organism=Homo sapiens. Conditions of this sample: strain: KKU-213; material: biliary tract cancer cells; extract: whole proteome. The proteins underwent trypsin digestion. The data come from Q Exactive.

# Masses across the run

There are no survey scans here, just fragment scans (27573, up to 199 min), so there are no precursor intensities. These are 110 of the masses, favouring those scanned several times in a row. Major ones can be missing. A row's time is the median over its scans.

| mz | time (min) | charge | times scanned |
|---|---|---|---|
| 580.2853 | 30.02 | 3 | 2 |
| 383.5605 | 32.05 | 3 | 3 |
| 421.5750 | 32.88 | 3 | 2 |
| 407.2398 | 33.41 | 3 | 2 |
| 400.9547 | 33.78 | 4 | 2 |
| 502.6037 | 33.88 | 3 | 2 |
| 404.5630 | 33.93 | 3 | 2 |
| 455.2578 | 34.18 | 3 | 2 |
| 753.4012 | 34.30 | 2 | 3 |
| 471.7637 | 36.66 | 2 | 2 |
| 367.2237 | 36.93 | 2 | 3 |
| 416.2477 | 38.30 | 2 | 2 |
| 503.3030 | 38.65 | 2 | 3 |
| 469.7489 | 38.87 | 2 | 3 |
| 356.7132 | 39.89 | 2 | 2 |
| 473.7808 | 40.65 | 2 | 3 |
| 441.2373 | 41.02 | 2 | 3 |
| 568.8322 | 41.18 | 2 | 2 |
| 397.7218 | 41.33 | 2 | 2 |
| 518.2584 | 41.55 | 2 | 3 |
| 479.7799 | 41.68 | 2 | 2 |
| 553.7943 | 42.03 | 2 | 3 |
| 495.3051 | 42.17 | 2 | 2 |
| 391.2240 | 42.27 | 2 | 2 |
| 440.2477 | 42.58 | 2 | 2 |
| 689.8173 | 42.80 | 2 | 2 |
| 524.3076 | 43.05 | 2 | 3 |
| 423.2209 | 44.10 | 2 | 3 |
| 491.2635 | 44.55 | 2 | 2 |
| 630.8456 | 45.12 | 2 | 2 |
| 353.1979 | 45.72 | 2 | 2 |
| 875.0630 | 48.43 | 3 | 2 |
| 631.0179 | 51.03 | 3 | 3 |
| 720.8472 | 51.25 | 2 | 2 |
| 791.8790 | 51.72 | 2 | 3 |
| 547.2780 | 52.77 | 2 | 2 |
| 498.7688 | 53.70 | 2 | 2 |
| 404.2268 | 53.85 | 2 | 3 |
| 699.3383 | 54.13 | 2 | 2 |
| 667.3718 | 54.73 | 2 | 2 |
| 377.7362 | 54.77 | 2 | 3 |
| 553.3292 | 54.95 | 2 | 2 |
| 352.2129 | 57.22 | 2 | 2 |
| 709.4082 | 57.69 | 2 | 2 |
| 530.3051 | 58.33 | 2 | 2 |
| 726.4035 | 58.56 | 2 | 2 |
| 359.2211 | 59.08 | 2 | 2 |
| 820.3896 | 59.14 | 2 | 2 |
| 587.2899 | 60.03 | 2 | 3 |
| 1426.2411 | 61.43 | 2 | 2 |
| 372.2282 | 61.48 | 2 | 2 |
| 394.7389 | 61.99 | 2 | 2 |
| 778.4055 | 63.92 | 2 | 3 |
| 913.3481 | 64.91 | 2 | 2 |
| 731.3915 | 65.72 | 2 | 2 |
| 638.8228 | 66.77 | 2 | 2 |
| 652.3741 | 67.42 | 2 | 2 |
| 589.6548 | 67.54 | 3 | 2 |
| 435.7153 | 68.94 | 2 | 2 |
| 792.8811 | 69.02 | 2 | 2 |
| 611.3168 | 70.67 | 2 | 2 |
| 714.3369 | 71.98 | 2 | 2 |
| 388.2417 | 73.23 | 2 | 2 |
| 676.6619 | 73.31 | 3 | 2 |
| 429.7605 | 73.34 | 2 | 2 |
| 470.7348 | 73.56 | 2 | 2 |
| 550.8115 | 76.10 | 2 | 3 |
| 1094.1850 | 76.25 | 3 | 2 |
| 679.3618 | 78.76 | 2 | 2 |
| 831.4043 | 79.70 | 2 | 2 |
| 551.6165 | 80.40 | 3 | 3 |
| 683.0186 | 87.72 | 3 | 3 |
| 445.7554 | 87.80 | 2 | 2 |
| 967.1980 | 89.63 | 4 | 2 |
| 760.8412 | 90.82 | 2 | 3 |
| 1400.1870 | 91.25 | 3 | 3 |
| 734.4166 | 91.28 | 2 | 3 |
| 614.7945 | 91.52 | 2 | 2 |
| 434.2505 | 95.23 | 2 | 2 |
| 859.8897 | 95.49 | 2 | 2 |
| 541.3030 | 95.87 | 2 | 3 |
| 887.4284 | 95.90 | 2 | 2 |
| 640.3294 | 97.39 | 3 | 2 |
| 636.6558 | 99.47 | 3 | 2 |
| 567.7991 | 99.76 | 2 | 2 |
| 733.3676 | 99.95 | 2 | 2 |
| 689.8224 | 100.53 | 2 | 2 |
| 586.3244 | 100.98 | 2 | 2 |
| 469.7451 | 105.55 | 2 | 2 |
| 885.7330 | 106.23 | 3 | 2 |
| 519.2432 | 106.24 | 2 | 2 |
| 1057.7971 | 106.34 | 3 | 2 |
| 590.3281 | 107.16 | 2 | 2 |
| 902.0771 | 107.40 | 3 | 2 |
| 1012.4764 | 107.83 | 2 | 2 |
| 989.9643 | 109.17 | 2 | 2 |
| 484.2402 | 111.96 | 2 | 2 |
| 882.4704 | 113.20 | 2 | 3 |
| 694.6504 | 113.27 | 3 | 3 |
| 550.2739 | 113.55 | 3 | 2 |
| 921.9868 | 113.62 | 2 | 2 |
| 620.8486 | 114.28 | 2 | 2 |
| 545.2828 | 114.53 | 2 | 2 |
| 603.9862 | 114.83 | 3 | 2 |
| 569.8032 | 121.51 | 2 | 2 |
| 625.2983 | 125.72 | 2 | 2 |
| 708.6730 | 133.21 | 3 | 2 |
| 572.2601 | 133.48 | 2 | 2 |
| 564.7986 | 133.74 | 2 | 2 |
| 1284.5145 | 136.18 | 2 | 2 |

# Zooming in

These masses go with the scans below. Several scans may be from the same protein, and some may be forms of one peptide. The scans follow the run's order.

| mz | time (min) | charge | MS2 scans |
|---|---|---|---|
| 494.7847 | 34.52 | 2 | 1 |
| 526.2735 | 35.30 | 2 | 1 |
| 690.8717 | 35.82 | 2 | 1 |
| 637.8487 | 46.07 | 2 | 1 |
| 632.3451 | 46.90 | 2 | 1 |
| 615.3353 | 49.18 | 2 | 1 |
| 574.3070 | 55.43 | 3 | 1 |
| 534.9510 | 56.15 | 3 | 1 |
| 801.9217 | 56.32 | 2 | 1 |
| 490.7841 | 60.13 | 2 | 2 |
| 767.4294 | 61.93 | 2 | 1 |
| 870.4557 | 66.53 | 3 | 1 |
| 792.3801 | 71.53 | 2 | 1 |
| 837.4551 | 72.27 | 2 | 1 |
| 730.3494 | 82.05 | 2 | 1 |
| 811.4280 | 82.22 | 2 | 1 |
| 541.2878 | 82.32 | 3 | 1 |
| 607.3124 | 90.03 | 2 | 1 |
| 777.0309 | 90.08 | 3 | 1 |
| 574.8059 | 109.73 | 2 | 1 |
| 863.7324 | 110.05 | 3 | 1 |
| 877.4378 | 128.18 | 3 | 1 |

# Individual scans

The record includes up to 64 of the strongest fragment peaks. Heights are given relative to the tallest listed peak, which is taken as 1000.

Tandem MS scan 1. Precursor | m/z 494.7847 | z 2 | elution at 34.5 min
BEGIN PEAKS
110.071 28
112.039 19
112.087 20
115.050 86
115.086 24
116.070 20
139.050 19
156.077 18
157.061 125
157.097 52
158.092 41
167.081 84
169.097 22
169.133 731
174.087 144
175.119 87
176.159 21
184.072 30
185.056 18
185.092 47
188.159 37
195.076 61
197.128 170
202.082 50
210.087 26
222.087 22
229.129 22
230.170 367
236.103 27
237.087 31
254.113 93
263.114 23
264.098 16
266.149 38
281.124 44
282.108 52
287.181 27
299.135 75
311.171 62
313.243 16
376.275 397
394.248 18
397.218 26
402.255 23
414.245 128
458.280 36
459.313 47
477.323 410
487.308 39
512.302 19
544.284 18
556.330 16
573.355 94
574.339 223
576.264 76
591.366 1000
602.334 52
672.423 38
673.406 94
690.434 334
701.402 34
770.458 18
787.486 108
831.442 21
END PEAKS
Assignments:
376.275	y1 +K(tmt)
591.366	y4 +SGA
690.434	y5 +V
185.092	b2 +(ac)-AA
299.135	b3 +N
487.308	y3-NH3
573.355	y4-H2O
574.339	y4-NH3
287.181	y4-H2O²⁺
672.423	y5-H2O
673.406	y5-NH3
167.081	b2-H2O
281.124	b3-H2O
282.108	b3-NH3
157.097	a2
230.170	intact tag
Peptide: (ac)-AANVSGAK(tmt)
How sure: uncertain, 55%
Runners-up: anything else [uncertain, 45%]

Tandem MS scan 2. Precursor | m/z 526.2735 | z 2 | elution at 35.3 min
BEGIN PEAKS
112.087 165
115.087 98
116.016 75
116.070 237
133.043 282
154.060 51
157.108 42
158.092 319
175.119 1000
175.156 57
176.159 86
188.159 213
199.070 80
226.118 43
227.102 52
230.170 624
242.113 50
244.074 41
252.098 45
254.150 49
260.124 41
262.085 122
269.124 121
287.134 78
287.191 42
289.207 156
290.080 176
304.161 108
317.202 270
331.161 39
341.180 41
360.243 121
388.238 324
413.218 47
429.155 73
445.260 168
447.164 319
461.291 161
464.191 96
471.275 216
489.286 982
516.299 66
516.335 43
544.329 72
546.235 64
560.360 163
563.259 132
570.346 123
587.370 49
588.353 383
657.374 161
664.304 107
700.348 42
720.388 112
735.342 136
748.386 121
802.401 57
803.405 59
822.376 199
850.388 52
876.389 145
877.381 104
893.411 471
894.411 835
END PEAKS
Assignments:
175.119	y1 +R
304.161	y2 +E
464.191	y3 +C(cam)
563.259	y4 +V
664.304	y5 +T
735.342	y6 +A
317.202	b1 +(tmt)-S
388.238	b2 +A
489.286	b3 +T
588.353	b4 +V
748.386	b5 +C(cam)
157.108	y1-H2O
158.092	y1-NH3
287.134	y2-NH3
447.164	y3-NH3
546.235	y4-NH3
471.275	b3-H2O
570.346	b4-H2O
289.207	a1
360.243	a2
461.291	a3
560.360	a4
720.388	a5
262.085	internal C(cam)E-CO
290.080	internal C(cam)E
112.087	immonium R-NH3
133.043	immonium C(cam)
230.170	intact tag
Peptide: (tmt)-SATVC(cam)ER
How sure: probable, 90%

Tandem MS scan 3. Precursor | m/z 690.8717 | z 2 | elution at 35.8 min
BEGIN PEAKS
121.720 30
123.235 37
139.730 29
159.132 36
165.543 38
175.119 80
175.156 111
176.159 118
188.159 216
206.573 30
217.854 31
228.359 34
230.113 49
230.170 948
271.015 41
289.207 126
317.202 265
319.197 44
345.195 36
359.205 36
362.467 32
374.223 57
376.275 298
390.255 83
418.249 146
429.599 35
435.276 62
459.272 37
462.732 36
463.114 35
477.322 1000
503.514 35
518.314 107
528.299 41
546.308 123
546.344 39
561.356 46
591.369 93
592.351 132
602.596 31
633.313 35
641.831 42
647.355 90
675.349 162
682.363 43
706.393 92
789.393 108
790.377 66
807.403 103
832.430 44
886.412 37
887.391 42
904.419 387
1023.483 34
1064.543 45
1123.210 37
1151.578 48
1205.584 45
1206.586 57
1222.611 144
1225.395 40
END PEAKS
Assignments:
376.275	y1 +K(tmt)
477.322	y2 +T
592.351	y3 +N(deam)
706.393	y4 +N
1064.543	y7 +TQE
317.202	b1 +(tmt)-S
418.249	b2 +T
546.308	b3 +Q
675.349	b4 +E
789.393	b5 +N
904.419	b6 +N(deam)
528.299	b3-H2O
886.412	b6-H2O
887.391	b6-NH3
289.207	a1
390.255	a2
518.314	a3
647.355	a4
682.363	precursor-NH3²⁺
230.113	internal TQ
230.170	intact tag
Peptide: (tmt)-STQENN(deam)TK(tmt)
How sure: secure, 99%

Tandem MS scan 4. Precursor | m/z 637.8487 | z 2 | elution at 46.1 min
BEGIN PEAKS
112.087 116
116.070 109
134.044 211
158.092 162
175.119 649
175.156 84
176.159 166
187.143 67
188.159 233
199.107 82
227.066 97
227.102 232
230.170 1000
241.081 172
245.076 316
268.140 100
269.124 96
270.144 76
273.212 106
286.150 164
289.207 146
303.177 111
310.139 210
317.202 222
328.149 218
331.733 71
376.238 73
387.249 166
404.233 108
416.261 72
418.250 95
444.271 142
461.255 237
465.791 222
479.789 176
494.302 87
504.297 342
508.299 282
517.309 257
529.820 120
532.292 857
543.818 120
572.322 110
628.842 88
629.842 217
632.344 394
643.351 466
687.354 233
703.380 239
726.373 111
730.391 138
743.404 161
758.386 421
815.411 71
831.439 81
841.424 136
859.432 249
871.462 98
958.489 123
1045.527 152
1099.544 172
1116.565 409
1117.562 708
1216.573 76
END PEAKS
Assignments:
175.119	y1 +R
303.177	y2 +Q
416.261	y3 +L
517.309	y4 +T
743.404	y6 +PE
871.462	y8 +GA
958.489	y9 +S
317.202	b1 +(tmt)-S
404.233	b2 +S
461.255	b3 +G
532.292	b4 +A
758.386	b6 +PE
859.432	b7 +T
158.092	y1-NH3
286.150	y2-NH3
726.373	y6-NH3
841.424	b7-H2O
289.207	a1
376.238	a2
504.297	a4
730.391	a6
831.439	a7
628.842	precursor-H2O²⁺
310.139	internal PET-H2O
328.149	internal PET
112.087	immonium R-NH3
230.170	intact tag
Peptide: (tmt)-SSGAPETLQR
How sure: secure, 99%

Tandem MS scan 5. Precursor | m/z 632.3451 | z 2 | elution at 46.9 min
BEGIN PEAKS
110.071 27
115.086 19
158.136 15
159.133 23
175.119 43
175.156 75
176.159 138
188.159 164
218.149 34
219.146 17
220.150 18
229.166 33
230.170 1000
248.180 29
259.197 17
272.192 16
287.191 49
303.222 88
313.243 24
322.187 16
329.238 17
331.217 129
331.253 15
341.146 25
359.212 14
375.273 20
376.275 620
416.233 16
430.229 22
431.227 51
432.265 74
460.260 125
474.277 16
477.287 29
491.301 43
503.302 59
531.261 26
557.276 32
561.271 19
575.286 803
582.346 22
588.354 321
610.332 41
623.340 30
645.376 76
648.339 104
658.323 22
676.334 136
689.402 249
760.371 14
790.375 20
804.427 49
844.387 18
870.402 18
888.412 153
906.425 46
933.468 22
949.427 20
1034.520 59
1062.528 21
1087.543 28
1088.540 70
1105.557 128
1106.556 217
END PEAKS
Assignments:
376.275	y1 +K(tmt)
491.301	y2 +D
588.354	y3 +P
689.402	y4 +T
804.427	y5 +D
933.468	y6 +E
331.217	b1 +(tmt)-T
460.260	b2 +E
575.286	b3 +D
676.334	b4 +T
888.412	b6 +PD
474.277	y2-NH3
557.276	b3-H2O
658.323	b4-H2O
870.402	b6-H2O
303.222	a1
432.265	a2
648.339	a4
623.340	precursor-H2O²⁺
230.170	intact tag
Peptide: (tmt)-TEDTPDK(tmt)
How sure: secure, 99%

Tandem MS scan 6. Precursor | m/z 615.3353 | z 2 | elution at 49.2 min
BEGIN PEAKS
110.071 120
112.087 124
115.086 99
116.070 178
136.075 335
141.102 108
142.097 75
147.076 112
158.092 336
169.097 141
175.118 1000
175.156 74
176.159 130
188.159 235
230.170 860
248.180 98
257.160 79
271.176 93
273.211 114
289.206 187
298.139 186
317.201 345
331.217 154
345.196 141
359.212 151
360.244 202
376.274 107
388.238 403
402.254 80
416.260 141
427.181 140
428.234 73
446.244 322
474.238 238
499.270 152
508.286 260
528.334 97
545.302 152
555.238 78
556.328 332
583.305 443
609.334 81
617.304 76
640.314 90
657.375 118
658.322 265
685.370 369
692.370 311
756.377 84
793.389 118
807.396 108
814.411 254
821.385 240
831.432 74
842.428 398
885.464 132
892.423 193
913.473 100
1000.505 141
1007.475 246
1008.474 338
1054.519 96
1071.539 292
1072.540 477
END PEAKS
Assignments:
175.118	y1 +R
416.260	y3 +QL
545.302	y4 +E
842.428	y7 +PAE
913.473	y8 +A
317.201	b1 +(tmt)-S
388.238	b2 +A
556.328	b4 +PA
685.370	b5 +E
814.411	b6 +E
158.092	y1-NH3
271.176	y2-NH3
289.206	a1
360.244	a2
528.334	a4
657.375	a5
298.139	internal PAE
427.181	internal PAEE
555.238	internal PAEEQ
112.087	immonium R-NH3
230.170	intact tag
Peptide: (tmt)-SAPAEEQLR
How sure: secure, 99%

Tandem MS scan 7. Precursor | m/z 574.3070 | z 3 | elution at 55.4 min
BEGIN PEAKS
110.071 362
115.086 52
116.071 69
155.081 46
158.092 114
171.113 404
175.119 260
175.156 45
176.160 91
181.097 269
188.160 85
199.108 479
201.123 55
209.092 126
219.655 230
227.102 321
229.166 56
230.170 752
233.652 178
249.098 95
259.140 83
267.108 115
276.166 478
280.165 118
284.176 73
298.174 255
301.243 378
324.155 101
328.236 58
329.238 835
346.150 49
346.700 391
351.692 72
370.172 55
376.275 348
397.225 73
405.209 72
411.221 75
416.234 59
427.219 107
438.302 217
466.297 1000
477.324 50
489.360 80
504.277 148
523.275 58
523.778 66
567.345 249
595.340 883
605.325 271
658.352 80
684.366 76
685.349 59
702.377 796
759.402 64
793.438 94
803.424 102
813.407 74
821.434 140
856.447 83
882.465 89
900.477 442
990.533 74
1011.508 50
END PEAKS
Assignments:
175.119	y1 +R
276.166	y2 +T
405.209	y3 +E
504.277	y4 +V
605.325	y5 +T
702.377	y6 +P
351.692	y6²⁺
803.424	y7 +T
900.477	y8 +P
329.238	b1 +(tmt)-V
466.297	b2 +H
233.652	b2²⁺
595.340	b3 +E
298.174	b3²⁺
346.700	b4²⁺ +P
821.434	b5 +E
411.221	b5²⁺
158.092	y1-NH3
259.140	y2-NH3
684.366	y6-H2O
685.349	y6-NH3
882.465	y8-H2O
1011.508	y9-H2O
301.243	a1
438.302	a2
567.345	a3
793.438	a5
171.113	internal PT-CO
181.097	internal PT-H2O
199.108	internal PT
201.123	internal TV
209.092	internal EP-H2O
227.102	internal EP
249.098	internal HE-H2O
267.108	internal HE
324.155	internal PEP
427.219	internal PTVE
110.071	immonium H
230.170	intact tag
Peptide: (tmt)-VHEPEPTPTVETR
How sure: secure, 99%

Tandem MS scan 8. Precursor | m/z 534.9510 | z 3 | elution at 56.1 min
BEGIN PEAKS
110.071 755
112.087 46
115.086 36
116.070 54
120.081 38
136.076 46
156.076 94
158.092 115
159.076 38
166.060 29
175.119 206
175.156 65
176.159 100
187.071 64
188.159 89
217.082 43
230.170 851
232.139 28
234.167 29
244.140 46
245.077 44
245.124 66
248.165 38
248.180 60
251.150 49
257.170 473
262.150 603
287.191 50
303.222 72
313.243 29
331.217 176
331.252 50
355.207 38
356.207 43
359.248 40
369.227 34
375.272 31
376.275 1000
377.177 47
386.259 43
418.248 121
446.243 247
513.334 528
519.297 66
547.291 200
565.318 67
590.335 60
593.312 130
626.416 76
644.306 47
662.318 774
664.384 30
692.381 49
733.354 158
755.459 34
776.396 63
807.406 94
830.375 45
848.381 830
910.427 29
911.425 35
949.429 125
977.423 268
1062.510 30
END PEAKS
Assignments:
376.275	y1 +K(tmt)
513.334	y2 +H
257.170	y2²⁺
626.416	y3 +L
755.459	y4 +E
331.217	b1 +(tmt)-T
418.248	b2 +S
547.291	b3 +E
662.318	b4 +D
733.354	b5 +A
848.381	b6 +D
977.423	b7 +E
359.248	y1-NH3
369.227	y4-H2O²⁺
644.306	b4-H2O
830.375	b6-H2O
303.222	a1
519.297	a3
949.429	a7
159.076	internal DA-CO
187.071	internal DA
217.082	internal SE
245.077	internal ED
251.150	internal LH
110.071	immonium H
230.170	intact tag
Peptide: (tmt)-TSEDADELHK(tmt)
How sure: secure, 99%

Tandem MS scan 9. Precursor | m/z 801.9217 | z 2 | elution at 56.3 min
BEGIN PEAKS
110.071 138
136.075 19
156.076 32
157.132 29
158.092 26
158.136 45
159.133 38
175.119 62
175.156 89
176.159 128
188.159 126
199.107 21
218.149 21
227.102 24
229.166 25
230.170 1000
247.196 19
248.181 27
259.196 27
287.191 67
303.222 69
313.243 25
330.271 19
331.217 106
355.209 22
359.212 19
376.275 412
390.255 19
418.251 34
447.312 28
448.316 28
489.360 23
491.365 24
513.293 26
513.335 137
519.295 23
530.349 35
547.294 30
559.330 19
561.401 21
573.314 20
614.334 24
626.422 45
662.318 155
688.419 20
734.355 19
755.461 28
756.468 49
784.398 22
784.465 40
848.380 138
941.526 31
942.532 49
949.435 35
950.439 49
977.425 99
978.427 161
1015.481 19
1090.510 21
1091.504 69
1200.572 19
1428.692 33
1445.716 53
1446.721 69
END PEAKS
The same neutral mass as scan 8, in a different charge state and at about the same time. Shared peaks include that scan's b3, b4, b6, b7, y1, y2, y3 and y4.
Assignments:
376.275	y1 +K(tmt)
513.335	y2 +H
626.422	y3 +L
755.461	y4 +E
941.526	y6 +AD
331.217	b1 +(tmt)-T
418.251	b2 +S
547.294	b3 +E
662.318	b4 +D
848.380	b6 +AD
977.425	b7 +E
1090.510	b8 +L
303.222	a1
390.255	a2
519.295	a3
949.435	a7
110.071	immonium H
230.170	intact tag
Peptide: (tmt)-TSEDADELHK(tmt)
How sure: secure, 99%

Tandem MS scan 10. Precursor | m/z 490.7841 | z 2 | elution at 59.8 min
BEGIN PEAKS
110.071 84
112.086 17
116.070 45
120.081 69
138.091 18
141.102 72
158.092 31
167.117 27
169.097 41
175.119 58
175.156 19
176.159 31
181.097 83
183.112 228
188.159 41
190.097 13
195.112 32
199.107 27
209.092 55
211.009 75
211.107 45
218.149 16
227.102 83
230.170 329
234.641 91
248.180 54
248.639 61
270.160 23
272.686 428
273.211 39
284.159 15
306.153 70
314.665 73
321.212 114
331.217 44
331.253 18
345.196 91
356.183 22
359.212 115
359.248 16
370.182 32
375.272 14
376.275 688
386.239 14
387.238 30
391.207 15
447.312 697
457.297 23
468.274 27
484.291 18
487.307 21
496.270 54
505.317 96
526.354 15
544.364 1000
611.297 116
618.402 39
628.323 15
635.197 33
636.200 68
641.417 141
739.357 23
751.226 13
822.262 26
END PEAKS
Assignments: -
Peptide: no reliable match

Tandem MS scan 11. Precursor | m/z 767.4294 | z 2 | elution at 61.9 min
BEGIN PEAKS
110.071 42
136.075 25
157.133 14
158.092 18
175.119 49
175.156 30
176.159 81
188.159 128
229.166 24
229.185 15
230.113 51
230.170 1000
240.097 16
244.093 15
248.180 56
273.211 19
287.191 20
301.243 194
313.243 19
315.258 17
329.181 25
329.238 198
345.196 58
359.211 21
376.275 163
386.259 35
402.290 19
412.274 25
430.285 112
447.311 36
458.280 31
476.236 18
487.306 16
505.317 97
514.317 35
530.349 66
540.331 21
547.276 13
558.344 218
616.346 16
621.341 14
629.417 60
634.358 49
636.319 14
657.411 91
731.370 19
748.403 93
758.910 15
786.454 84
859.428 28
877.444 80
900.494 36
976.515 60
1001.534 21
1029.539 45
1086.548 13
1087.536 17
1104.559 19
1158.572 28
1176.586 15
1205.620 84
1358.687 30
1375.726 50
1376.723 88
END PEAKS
Assignments:
376.275	y1 +K(tmt)
505.317	y2 +E
634.358	y3 +E
748.403	y4 +N
877.444	y5 +E
976.515	y6 +V
1205.620	y8 +TQ
329.238	b1 +(tmt)-V
430.285	b2 +T
558.344	b3 +Q
657.411	b4 +V
786.454	b5 +E
900.494	b6 +N
1029.539	b7 +E
1158.572	b8 +E
487.306	y2-H2O
616.346	y3-H2O
731.370	y4-NH3
859.428	y5-H2O
1087.536	y7-NH3
412.274	b2-H2O
540.331	b3-H2O
301.243	a1
402.290	a2
530.349	a3
629.417	a4
758.910	precursor-NH3²⁺
230.113	internal TQ
244.093	internal EN
329.181	internal TQV
230.170	intact tag
Peptide: (tmt)-VTQVENEEK(tmt)
How sure: secure, 99%

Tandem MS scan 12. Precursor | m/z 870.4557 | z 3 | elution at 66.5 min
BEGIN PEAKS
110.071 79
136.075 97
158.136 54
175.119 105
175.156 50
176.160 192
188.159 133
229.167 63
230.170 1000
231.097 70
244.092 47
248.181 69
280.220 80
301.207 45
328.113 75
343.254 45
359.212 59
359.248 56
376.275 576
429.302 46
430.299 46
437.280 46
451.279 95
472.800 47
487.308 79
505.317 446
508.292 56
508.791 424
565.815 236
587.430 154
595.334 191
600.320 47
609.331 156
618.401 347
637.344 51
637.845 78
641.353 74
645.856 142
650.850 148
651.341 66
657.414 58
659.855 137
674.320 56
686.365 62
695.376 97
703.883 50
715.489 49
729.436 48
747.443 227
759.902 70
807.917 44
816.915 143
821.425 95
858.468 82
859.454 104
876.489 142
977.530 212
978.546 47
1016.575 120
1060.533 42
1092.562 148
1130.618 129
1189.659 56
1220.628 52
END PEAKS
Assignments:
376.275	y1 +K(tmt)
505.317	y2 +E
618.401	y3 +L
747.443	y4 +E
876.489	y5 +E
977.530	y6 +T
1092.562	y7 +D
1220.628	y8 +Q
587.430	b1 +(tmt)-K(tmt)
715.489	b2 +Q
451.279	b4²⁺ +GE
1016.575	b5 +D
508.791	b5²⁺
1130.618	b6 +N
565.815	b6²⁺
609.331	b7²⁺ +S
659.855	b8²⁺ +T
695.376	b9²⁺ +A
816.915	b11²⁺ +QD
359.248	y1-NH3
487.308	y2-H2O
729.436	y4-H2O
858.468	y5-H2O
859.454	y5-NH3
600.320	b7-H2O²⁺
650.850	b8-H2O²⁺
651.341	b8-NH3²⁺
686.365	b9-H2O²⁺
807.917	b11-H2O²⁺
231.097	internal TE
244.092	internal QD
230.170	intact tag
Peptide: (tmt)-K(tmt)QGEDNSTAQDTEELEK(tmt)
How sure: secure, 99%

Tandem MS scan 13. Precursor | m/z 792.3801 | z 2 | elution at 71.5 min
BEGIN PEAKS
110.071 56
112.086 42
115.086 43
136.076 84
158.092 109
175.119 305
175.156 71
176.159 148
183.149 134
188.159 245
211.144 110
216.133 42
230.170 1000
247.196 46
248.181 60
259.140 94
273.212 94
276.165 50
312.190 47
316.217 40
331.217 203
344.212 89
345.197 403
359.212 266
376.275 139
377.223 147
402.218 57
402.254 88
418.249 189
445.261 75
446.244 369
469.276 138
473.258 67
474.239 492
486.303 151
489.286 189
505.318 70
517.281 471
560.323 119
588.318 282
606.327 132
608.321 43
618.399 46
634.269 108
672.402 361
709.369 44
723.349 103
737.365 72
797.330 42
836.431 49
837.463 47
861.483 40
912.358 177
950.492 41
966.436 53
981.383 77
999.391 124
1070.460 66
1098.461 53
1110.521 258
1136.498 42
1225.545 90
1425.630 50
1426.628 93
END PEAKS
Assignments:
175.119	y1 +R
276.165	y2 +T
486.303	y4 +PI
672.402	y6 +SV
950.492	y8 +YD
1110.521	y9 +C(cam)
1225.545	y10 +N(deam)
359.212	b1 +(tmt)-E
474.239	b2 +N(deam)
634.269	b3 +C(cam)
797.330	b4 +Y
912.358	b5 +D
999.391	b6 +S
1098.461	b7 +V
158.092	y1-NH3
259.140	y2-NH3
469.276	y4-NH3
981.383	b6-H2O
331.217	a1
446.244	a2
1070.460	a7
312.190	internal PIT
112.086	immonium R-NH3
136.076	immonium Y
230.170	intact tag
Peptide: (tmt)-EN(deam)C(cam)YDSVPITR
How sure: secure, 99%

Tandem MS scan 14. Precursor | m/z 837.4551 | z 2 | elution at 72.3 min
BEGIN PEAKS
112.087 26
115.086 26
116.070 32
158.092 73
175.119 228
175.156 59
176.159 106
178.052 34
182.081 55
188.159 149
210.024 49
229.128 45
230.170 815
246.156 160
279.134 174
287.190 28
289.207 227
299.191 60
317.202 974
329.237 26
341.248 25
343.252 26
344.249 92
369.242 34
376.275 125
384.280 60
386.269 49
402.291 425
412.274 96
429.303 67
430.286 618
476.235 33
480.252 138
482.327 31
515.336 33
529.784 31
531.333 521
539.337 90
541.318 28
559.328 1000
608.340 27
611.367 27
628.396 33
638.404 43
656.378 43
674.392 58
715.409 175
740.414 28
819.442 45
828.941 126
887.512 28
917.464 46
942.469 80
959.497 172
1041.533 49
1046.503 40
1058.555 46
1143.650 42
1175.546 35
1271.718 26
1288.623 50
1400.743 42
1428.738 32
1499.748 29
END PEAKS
Assignments:
175.119	y1 +R
246.156	y2 +A
715.409	y6
917.464	y8 +SD
1046.503	y9 +E
1175.546	y10 +E
1288.623	y11 +L
386.269	b1 +(tmt)-R
628.396	b3 +LE
959.497	b6 +ESD
480.252	b6²⁺
1058.555	b7 +V
529.784	b7²⁺
1428.738	b10 +LQE
158.092	y1-NH3
229.128	y2-NH3
482.327	b2-NH3
611.367	b3-NH3
740.414	b4-NH3
942.469	b6-NH3
1041.533	b7-NH3
1400.743	a10
828.941	precursor-NH3²⁺
112.087	immonium R-NH3
230.170	intact tag
Peptide: (tmt)-RLEESDVLQEAR
How sure: secure, 99%

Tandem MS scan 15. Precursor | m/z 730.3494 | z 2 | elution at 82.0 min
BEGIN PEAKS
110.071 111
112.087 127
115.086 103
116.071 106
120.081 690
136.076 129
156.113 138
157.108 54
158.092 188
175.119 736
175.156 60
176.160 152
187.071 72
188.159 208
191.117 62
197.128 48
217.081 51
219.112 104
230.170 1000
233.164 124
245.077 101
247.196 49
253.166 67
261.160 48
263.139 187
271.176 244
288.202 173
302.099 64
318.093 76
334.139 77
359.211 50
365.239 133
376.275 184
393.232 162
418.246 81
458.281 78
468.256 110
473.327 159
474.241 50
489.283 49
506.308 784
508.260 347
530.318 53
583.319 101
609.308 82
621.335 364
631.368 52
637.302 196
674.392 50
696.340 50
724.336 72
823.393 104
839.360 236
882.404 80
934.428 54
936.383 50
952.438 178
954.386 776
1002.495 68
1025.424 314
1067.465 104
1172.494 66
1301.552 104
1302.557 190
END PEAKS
Assignments:
175.119	y1 +R
288.202	y2 +I
506.308	y4 +AF
621.335	y5 +N(deam)
823.393	y7 +SD
952.438	y8 +E
1067.465	y9 +D
393.232	b1 +(tmt)-Y
508.260	b2 +D
637.302	b3 +E
724.336	b4 +S
839.360	b5 +D
954.386	b6 +N(deam)
1025.424	b7 +A
1172.494	b8 +F
157.108	y1-H2O
158.092	y1-NH3
271.176	y2-NH3
418.246	y3-NH3
489.283	y4-NH3
934.428	y8-H2O
936.383	b6-H2O
365.239	a1
609.308	a3
696.340	a4
187.071	internal N(deam)A
191.117	internal AF-CO
217.081	internal ES
219.112	internal AF
233.164	internal FI-CO
245.077	internal DE
261.160	internal FI
302.099	internal DN(deam)A
318.093	internal SDN(deam)
334.139	internal N(deam)AF
112.087	immonium R-NH3
120.081	immonium F
136.076	immonium Y
230.170	intact tag
Peptide: (tmt)-YDESDN(deam)AFIR
How sure: secure, 99%

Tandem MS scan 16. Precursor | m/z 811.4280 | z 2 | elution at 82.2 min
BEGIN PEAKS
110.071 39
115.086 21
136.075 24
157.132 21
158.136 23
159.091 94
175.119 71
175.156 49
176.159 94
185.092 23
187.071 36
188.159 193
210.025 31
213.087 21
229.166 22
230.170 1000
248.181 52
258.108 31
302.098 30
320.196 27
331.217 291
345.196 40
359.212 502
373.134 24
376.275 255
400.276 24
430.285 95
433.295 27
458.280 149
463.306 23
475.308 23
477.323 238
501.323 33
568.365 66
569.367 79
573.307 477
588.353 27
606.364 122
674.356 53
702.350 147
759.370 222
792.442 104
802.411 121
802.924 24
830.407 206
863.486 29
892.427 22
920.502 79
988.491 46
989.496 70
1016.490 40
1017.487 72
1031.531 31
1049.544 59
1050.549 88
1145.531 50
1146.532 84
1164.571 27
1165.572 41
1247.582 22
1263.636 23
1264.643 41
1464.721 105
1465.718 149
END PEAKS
Assignments:
376.275	y1 +K(tmt)
477.323	y2 +T
606.364	y3 +E
792.442	y4 +W
863.486	y5 +A
920.502	y6 +G
1049.544	y7 +E
1164.571	y8 +D
1263.636	y9 +V
359.212	b1 +(tmt)-E
458.280	b2 +V
573.307	b3 +D
702.350	b4 +E
759.370	b5 +G
830.407	b6 +A
1016.490	b7 +W
1145.531	b8 +E
588.353	y3-H2O
1031.531	y7-H2O
331.217	a1
430.285	a2
674.356	a4
802.411	a6
988.491	a7
187.071	internal EG
258.108	internal EGA
302.098	internal DEG
373.134	internal DEGA
159.091	immonium W
230.170	intact tag
Peptide: (tmt)-EVDEGAWETK(tmt)
How sure: secure, 99%

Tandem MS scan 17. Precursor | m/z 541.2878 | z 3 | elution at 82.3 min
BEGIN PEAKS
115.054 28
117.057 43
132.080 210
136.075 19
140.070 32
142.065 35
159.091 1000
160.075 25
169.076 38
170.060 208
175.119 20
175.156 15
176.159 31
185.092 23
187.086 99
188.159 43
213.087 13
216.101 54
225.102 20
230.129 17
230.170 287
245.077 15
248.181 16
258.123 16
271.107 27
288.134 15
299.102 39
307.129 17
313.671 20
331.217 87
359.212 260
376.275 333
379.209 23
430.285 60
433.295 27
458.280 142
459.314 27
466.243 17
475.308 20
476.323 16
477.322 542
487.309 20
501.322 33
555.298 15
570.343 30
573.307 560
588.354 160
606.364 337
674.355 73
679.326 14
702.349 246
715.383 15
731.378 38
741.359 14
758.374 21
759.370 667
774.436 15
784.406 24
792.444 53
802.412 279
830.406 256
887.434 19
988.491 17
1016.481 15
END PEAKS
Same neutral mass as scan 16, in a different charge state and at about the same time. Shared peaks include scan 16's b4, b5, b6, b7, y1, y2, y3 and y4.
Assignments:
376.275	y1 +K(tmt)
477.322	y2 +T
606.364	y3 +E
792.444	y4 +W
359.212	b1 +(tmt)-E
458.280	b2 +V
573.307	b3 +D
702.349	b4 +E
759.370	b5 +G
830.406	b6 +A
1016.481	b7 +W
459.314	y2-H2O
588.354	y3-H2O
774.436	y4-H2O
555.298	b3-H2O
741.359	b5-H2O
331.217	a1
430.285	a2
674.355	a4
731.378	a5
802.412	a6
988.491	a7
230.129	internal AW-CO
245.077	internal DE
258.123	internal AW
159.091	immonium W
230.170	intact tag
Peptide: (tmt)-EVDEGAWETK(tmt)
How sure: secure, 99%

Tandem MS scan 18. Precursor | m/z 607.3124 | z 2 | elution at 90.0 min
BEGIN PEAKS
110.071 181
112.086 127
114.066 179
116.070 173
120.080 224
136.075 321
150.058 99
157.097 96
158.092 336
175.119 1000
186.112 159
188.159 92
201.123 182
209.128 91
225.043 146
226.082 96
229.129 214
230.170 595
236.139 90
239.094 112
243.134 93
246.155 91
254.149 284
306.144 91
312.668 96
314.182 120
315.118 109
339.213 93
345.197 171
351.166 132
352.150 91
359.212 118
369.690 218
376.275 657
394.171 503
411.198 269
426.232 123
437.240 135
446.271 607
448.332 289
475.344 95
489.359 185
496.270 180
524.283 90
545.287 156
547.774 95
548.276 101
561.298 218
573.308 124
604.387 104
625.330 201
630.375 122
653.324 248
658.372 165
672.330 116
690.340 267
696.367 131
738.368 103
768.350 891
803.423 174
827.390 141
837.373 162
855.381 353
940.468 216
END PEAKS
Assignments:
175.119	y1 +R
246.155	y2 +A
446.271	y4 +TV
561.298	y5 +D
690.340	y6 +E
768.350	b4
158.092	y1-NH3
229.129	y2-NH3
672.330	y6-H2O
112.086	immonium R-NH3
136.075	immonium Y
230.170	intact tag
Peptide: (tmt)-MYEDTVAR
How sure: favoured, 65%
Runners-up: anything else [outside chance, 35%]

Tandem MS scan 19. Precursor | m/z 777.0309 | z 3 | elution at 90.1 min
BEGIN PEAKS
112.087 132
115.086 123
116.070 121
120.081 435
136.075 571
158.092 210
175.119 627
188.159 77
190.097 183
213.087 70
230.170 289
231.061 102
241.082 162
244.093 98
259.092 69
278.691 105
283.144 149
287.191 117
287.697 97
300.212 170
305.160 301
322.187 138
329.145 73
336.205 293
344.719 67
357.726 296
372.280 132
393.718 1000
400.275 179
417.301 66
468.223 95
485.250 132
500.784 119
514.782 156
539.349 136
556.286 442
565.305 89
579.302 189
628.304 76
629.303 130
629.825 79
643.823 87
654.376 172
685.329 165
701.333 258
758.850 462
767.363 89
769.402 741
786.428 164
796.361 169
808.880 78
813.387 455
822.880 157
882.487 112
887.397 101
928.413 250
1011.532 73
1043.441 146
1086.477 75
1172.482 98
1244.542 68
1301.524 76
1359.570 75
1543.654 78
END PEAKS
Assignments:
175.119	y1 +R
322.187	y2 +F
485.250	y3 +Y
556.286	y4 +A
685.329	y5 +E
813.387	y6 +Q
928.413	y7 +D
1043.441	y8 +D
1172.482	y9 +E
1301.524	y10 +E
1543.654	y12 +IE
287.191	b1 +(tmt)-G
400.275	b2 +I
278.691	b3²⁺ +R
336.205	b4²⁺ +D
786.428	b5 +D
393.718	b5²⁺
514.782	b7²⁺ +IE
579.302	b8²⁺ +E
643.823	b9²⁺ +E
701.333	b10²⁺ +D
758.850	b11²⁺ +D
822.880	b12²⁺ +Q
887.397	b13²⁺ +E
158.092	y1-NH3
305.160	y2-NH3
468.223	y3-NH3
796.361	y6-NH3
539.349	b3-NH3
654.376	b4-NH3
769.402	b5-NH3
882.487	b6-NH3
1011.532	b7-NH3
372.280	a2
231.061	internal DD
241.082	internal EE-H2O
244.093	internal DQ
259.092	internal EE
329.145	internal QEA
112.087	immonium R-NH3
120.081	immonium F
136.075	immonium Y
230.170	intact tag
Peptide: (tmt)-GIRDDIEEEDDQEAYFR
How sure: secure, 99%

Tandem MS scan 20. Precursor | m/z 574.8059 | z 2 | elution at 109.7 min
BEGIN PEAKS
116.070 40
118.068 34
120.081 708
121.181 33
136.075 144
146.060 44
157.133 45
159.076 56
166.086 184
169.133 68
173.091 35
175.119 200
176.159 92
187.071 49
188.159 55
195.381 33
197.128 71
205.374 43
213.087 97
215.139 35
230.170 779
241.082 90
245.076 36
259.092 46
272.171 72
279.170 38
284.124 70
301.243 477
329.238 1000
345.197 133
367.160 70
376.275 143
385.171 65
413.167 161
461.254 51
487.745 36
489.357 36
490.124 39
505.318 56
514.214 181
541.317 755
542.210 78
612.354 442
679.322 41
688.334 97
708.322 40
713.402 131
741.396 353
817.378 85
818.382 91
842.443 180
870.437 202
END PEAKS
Assignments:
166.086	y1 +F
279.170	y2 +I
329.238	b1 +(tmt)-V
541.317	b3 +PN(deam)
612.354	b4 +A
741.396	b5 +E
870.437	b6 +E
301.243	a1
713.402	a5
842.443	a6
159.076	internal N(deam)A-CO
187.071	internal N(deam)A
213.087	internal PN(deam)
241.082	internal EE-H2O
259.092	internal EE
284.124	internal PN(deam)A
413.167	internal PN(deam)AE
542.210	internal PN(deam)AEE
120.081	immonium F
230.170	intact tag
Peptide: (tmt)-VPN(deam)AEEIF
How sure: secure, 98%

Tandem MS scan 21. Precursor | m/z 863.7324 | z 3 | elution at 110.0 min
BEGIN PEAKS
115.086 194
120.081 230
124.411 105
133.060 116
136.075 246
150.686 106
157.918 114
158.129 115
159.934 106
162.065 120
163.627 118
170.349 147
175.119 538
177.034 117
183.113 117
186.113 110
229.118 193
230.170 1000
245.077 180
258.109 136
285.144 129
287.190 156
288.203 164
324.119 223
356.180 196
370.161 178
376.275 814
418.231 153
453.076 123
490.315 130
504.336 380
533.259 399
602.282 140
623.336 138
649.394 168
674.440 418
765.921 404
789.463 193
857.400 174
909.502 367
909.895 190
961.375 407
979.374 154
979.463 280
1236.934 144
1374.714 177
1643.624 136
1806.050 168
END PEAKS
Assignments:
376.275	y1 +K(tmt)
504.336	y2 +Q
674.440	y4 +AV
789.463	y5 +D
765.921	y11²⁺
287.190	b1 +(tmt)-G
418.231	b2 +M
533.259	b3 +D
602.282	b4-H3PO4
961.375	b7-H3PO4
230.170	intact tag
Peptide: (tmt)-GMDS(ph)EDDLRDEVEDAVQK(tmt)
How sure: secure, 99%

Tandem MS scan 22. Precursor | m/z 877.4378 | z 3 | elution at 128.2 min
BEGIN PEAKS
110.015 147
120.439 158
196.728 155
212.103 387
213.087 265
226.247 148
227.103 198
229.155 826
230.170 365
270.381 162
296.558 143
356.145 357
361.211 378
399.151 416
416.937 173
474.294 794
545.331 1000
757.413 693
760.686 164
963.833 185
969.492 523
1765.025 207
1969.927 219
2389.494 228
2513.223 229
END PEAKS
Assignments:
229.155	y2 +PI
361.211	b1 +(tmt)-M
474.294	b2 +L
545.331	b3 +A
757.413	b5 +PD
969.492	b7 +PD
212.103	internal PN
213.087	internal PD
227.103	internal PE
356.145	internal PEE
399.151	internal PN(deam)GE
230.170	intact tag
Peptide: (tmt)-MLAPDPDPN(deam)GELLPGSPNPEEPI at M+1
How sure: favoured, 65%
Runners-up: (tmt)-MLAPDPDPNGELLPGSPN(deam)PEEPI at M+1 [outside chance, 20%]; anything else [outside chance, 15%]

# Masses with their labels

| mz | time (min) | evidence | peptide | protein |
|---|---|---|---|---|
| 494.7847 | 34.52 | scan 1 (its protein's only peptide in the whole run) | (ac)-AANVSGAK(tmt) (uncertain) | P2RY11, if the peptide is right (rests on one peptide) |
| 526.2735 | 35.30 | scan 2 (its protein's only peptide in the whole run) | (tmt)-SATVC(cam)ER | SDF2 (rests on one peptide) |
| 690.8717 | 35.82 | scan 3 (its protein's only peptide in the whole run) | (tmt)-STQENN(deam)TK(tmt) | TIAL1 (rests on one peptide) |
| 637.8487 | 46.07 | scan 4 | (tmt)-SSGAPETLQR | TARS2 |
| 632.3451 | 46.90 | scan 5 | (tmt)-TEDTPDK(tmt) | NUP50 |
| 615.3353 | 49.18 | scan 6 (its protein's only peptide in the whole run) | (tmt)-SAPAEEQLR | PINX1 (rests on one peptide) |
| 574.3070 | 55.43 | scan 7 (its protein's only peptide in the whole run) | (tmt)-VHEPEPTPTVETR | SLC16A2 (rests on one peptide) |
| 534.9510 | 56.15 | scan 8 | (tmt)-TSEDADELHK(tmt) | NUP50 |
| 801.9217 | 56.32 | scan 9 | (tmt)-TSEDADELHK(tmt) | NUP50 |
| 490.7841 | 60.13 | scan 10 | not assigned | - |
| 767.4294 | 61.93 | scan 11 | (tmt)-VTQVENEEK(tmt) | NEMP1 |
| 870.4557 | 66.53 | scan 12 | (tmt)-K(tmt)QGEDNSTAQDTEELEK(tmt) | MTDH |
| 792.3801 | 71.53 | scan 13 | (tmt)-EN(deam)C(cam)YDSVPITR | CORO2A |
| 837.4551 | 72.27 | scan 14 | (tmt)-RLEESDVLQEAR | TIMM44 |
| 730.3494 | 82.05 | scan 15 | (tmt)-YDESDN(deam)AFIR | TIMM44 |
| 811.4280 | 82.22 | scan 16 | (tmt)-EVDEGAWETK(tmt) | MTDH |
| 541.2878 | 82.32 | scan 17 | (tmt)-EVDEGAWETK(tmt) | MTDH |
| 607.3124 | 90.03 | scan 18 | (tmt)-MYEDTVAR (uncertain) | ZBTB1, if the peptide is right |
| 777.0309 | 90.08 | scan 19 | (tmt)-GIRDDIEEEDDQEAYFR | DDX42 |
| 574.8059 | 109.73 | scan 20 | (tmt)-VPN(deam)AEEIF | TARS2 |
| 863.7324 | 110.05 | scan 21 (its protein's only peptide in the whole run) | (tmt)-GMDS(ph)EDDLRDEVEDAVQK(tmt) | OTUD3 (rests on one peptide) |
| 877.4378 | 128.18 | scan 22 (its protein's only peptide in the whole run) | (tmt)-MLAPDPDPN(deam)GELLPGSPNPEEPI at M+1 (uncertain) | SLC16A2 (rests on one peptide) |

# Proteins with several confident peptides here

- Scans 4 and 20: 2 peptides of Threonine--tRNA ligase, mitochondrial (TARS2, Q9BW92). These scans cover residues 266-275 and 711-718 of its 718 residues.
- Scans 5, 8 and 9: 2 peptides of Nuclear pore complex protein Nup50 (NUP50, Q9UKX7). These scans cover residues 243-249 and 451-460 of its 468 residues.
- Scans 7 and 22: 2 peptides of Monocarboxylate transporter 8 (SLC16A2, P36021). These scans cover residues 74-86 and 517-539 of its 539 residues.
- Scans 12, 16 and 17: 2 peptides of Protein LYRIC (MTDH, Q86UE4). These scans cover residues 186-195 and 451-467 of its 582 residues.
- Scans 14 and 15: 2 peptides of Mitochondrial import inner membrane translocase subunit TIM44 (TIMM44, O43615). These scans cover residues 90-101 and 265-274 of its 452 residues.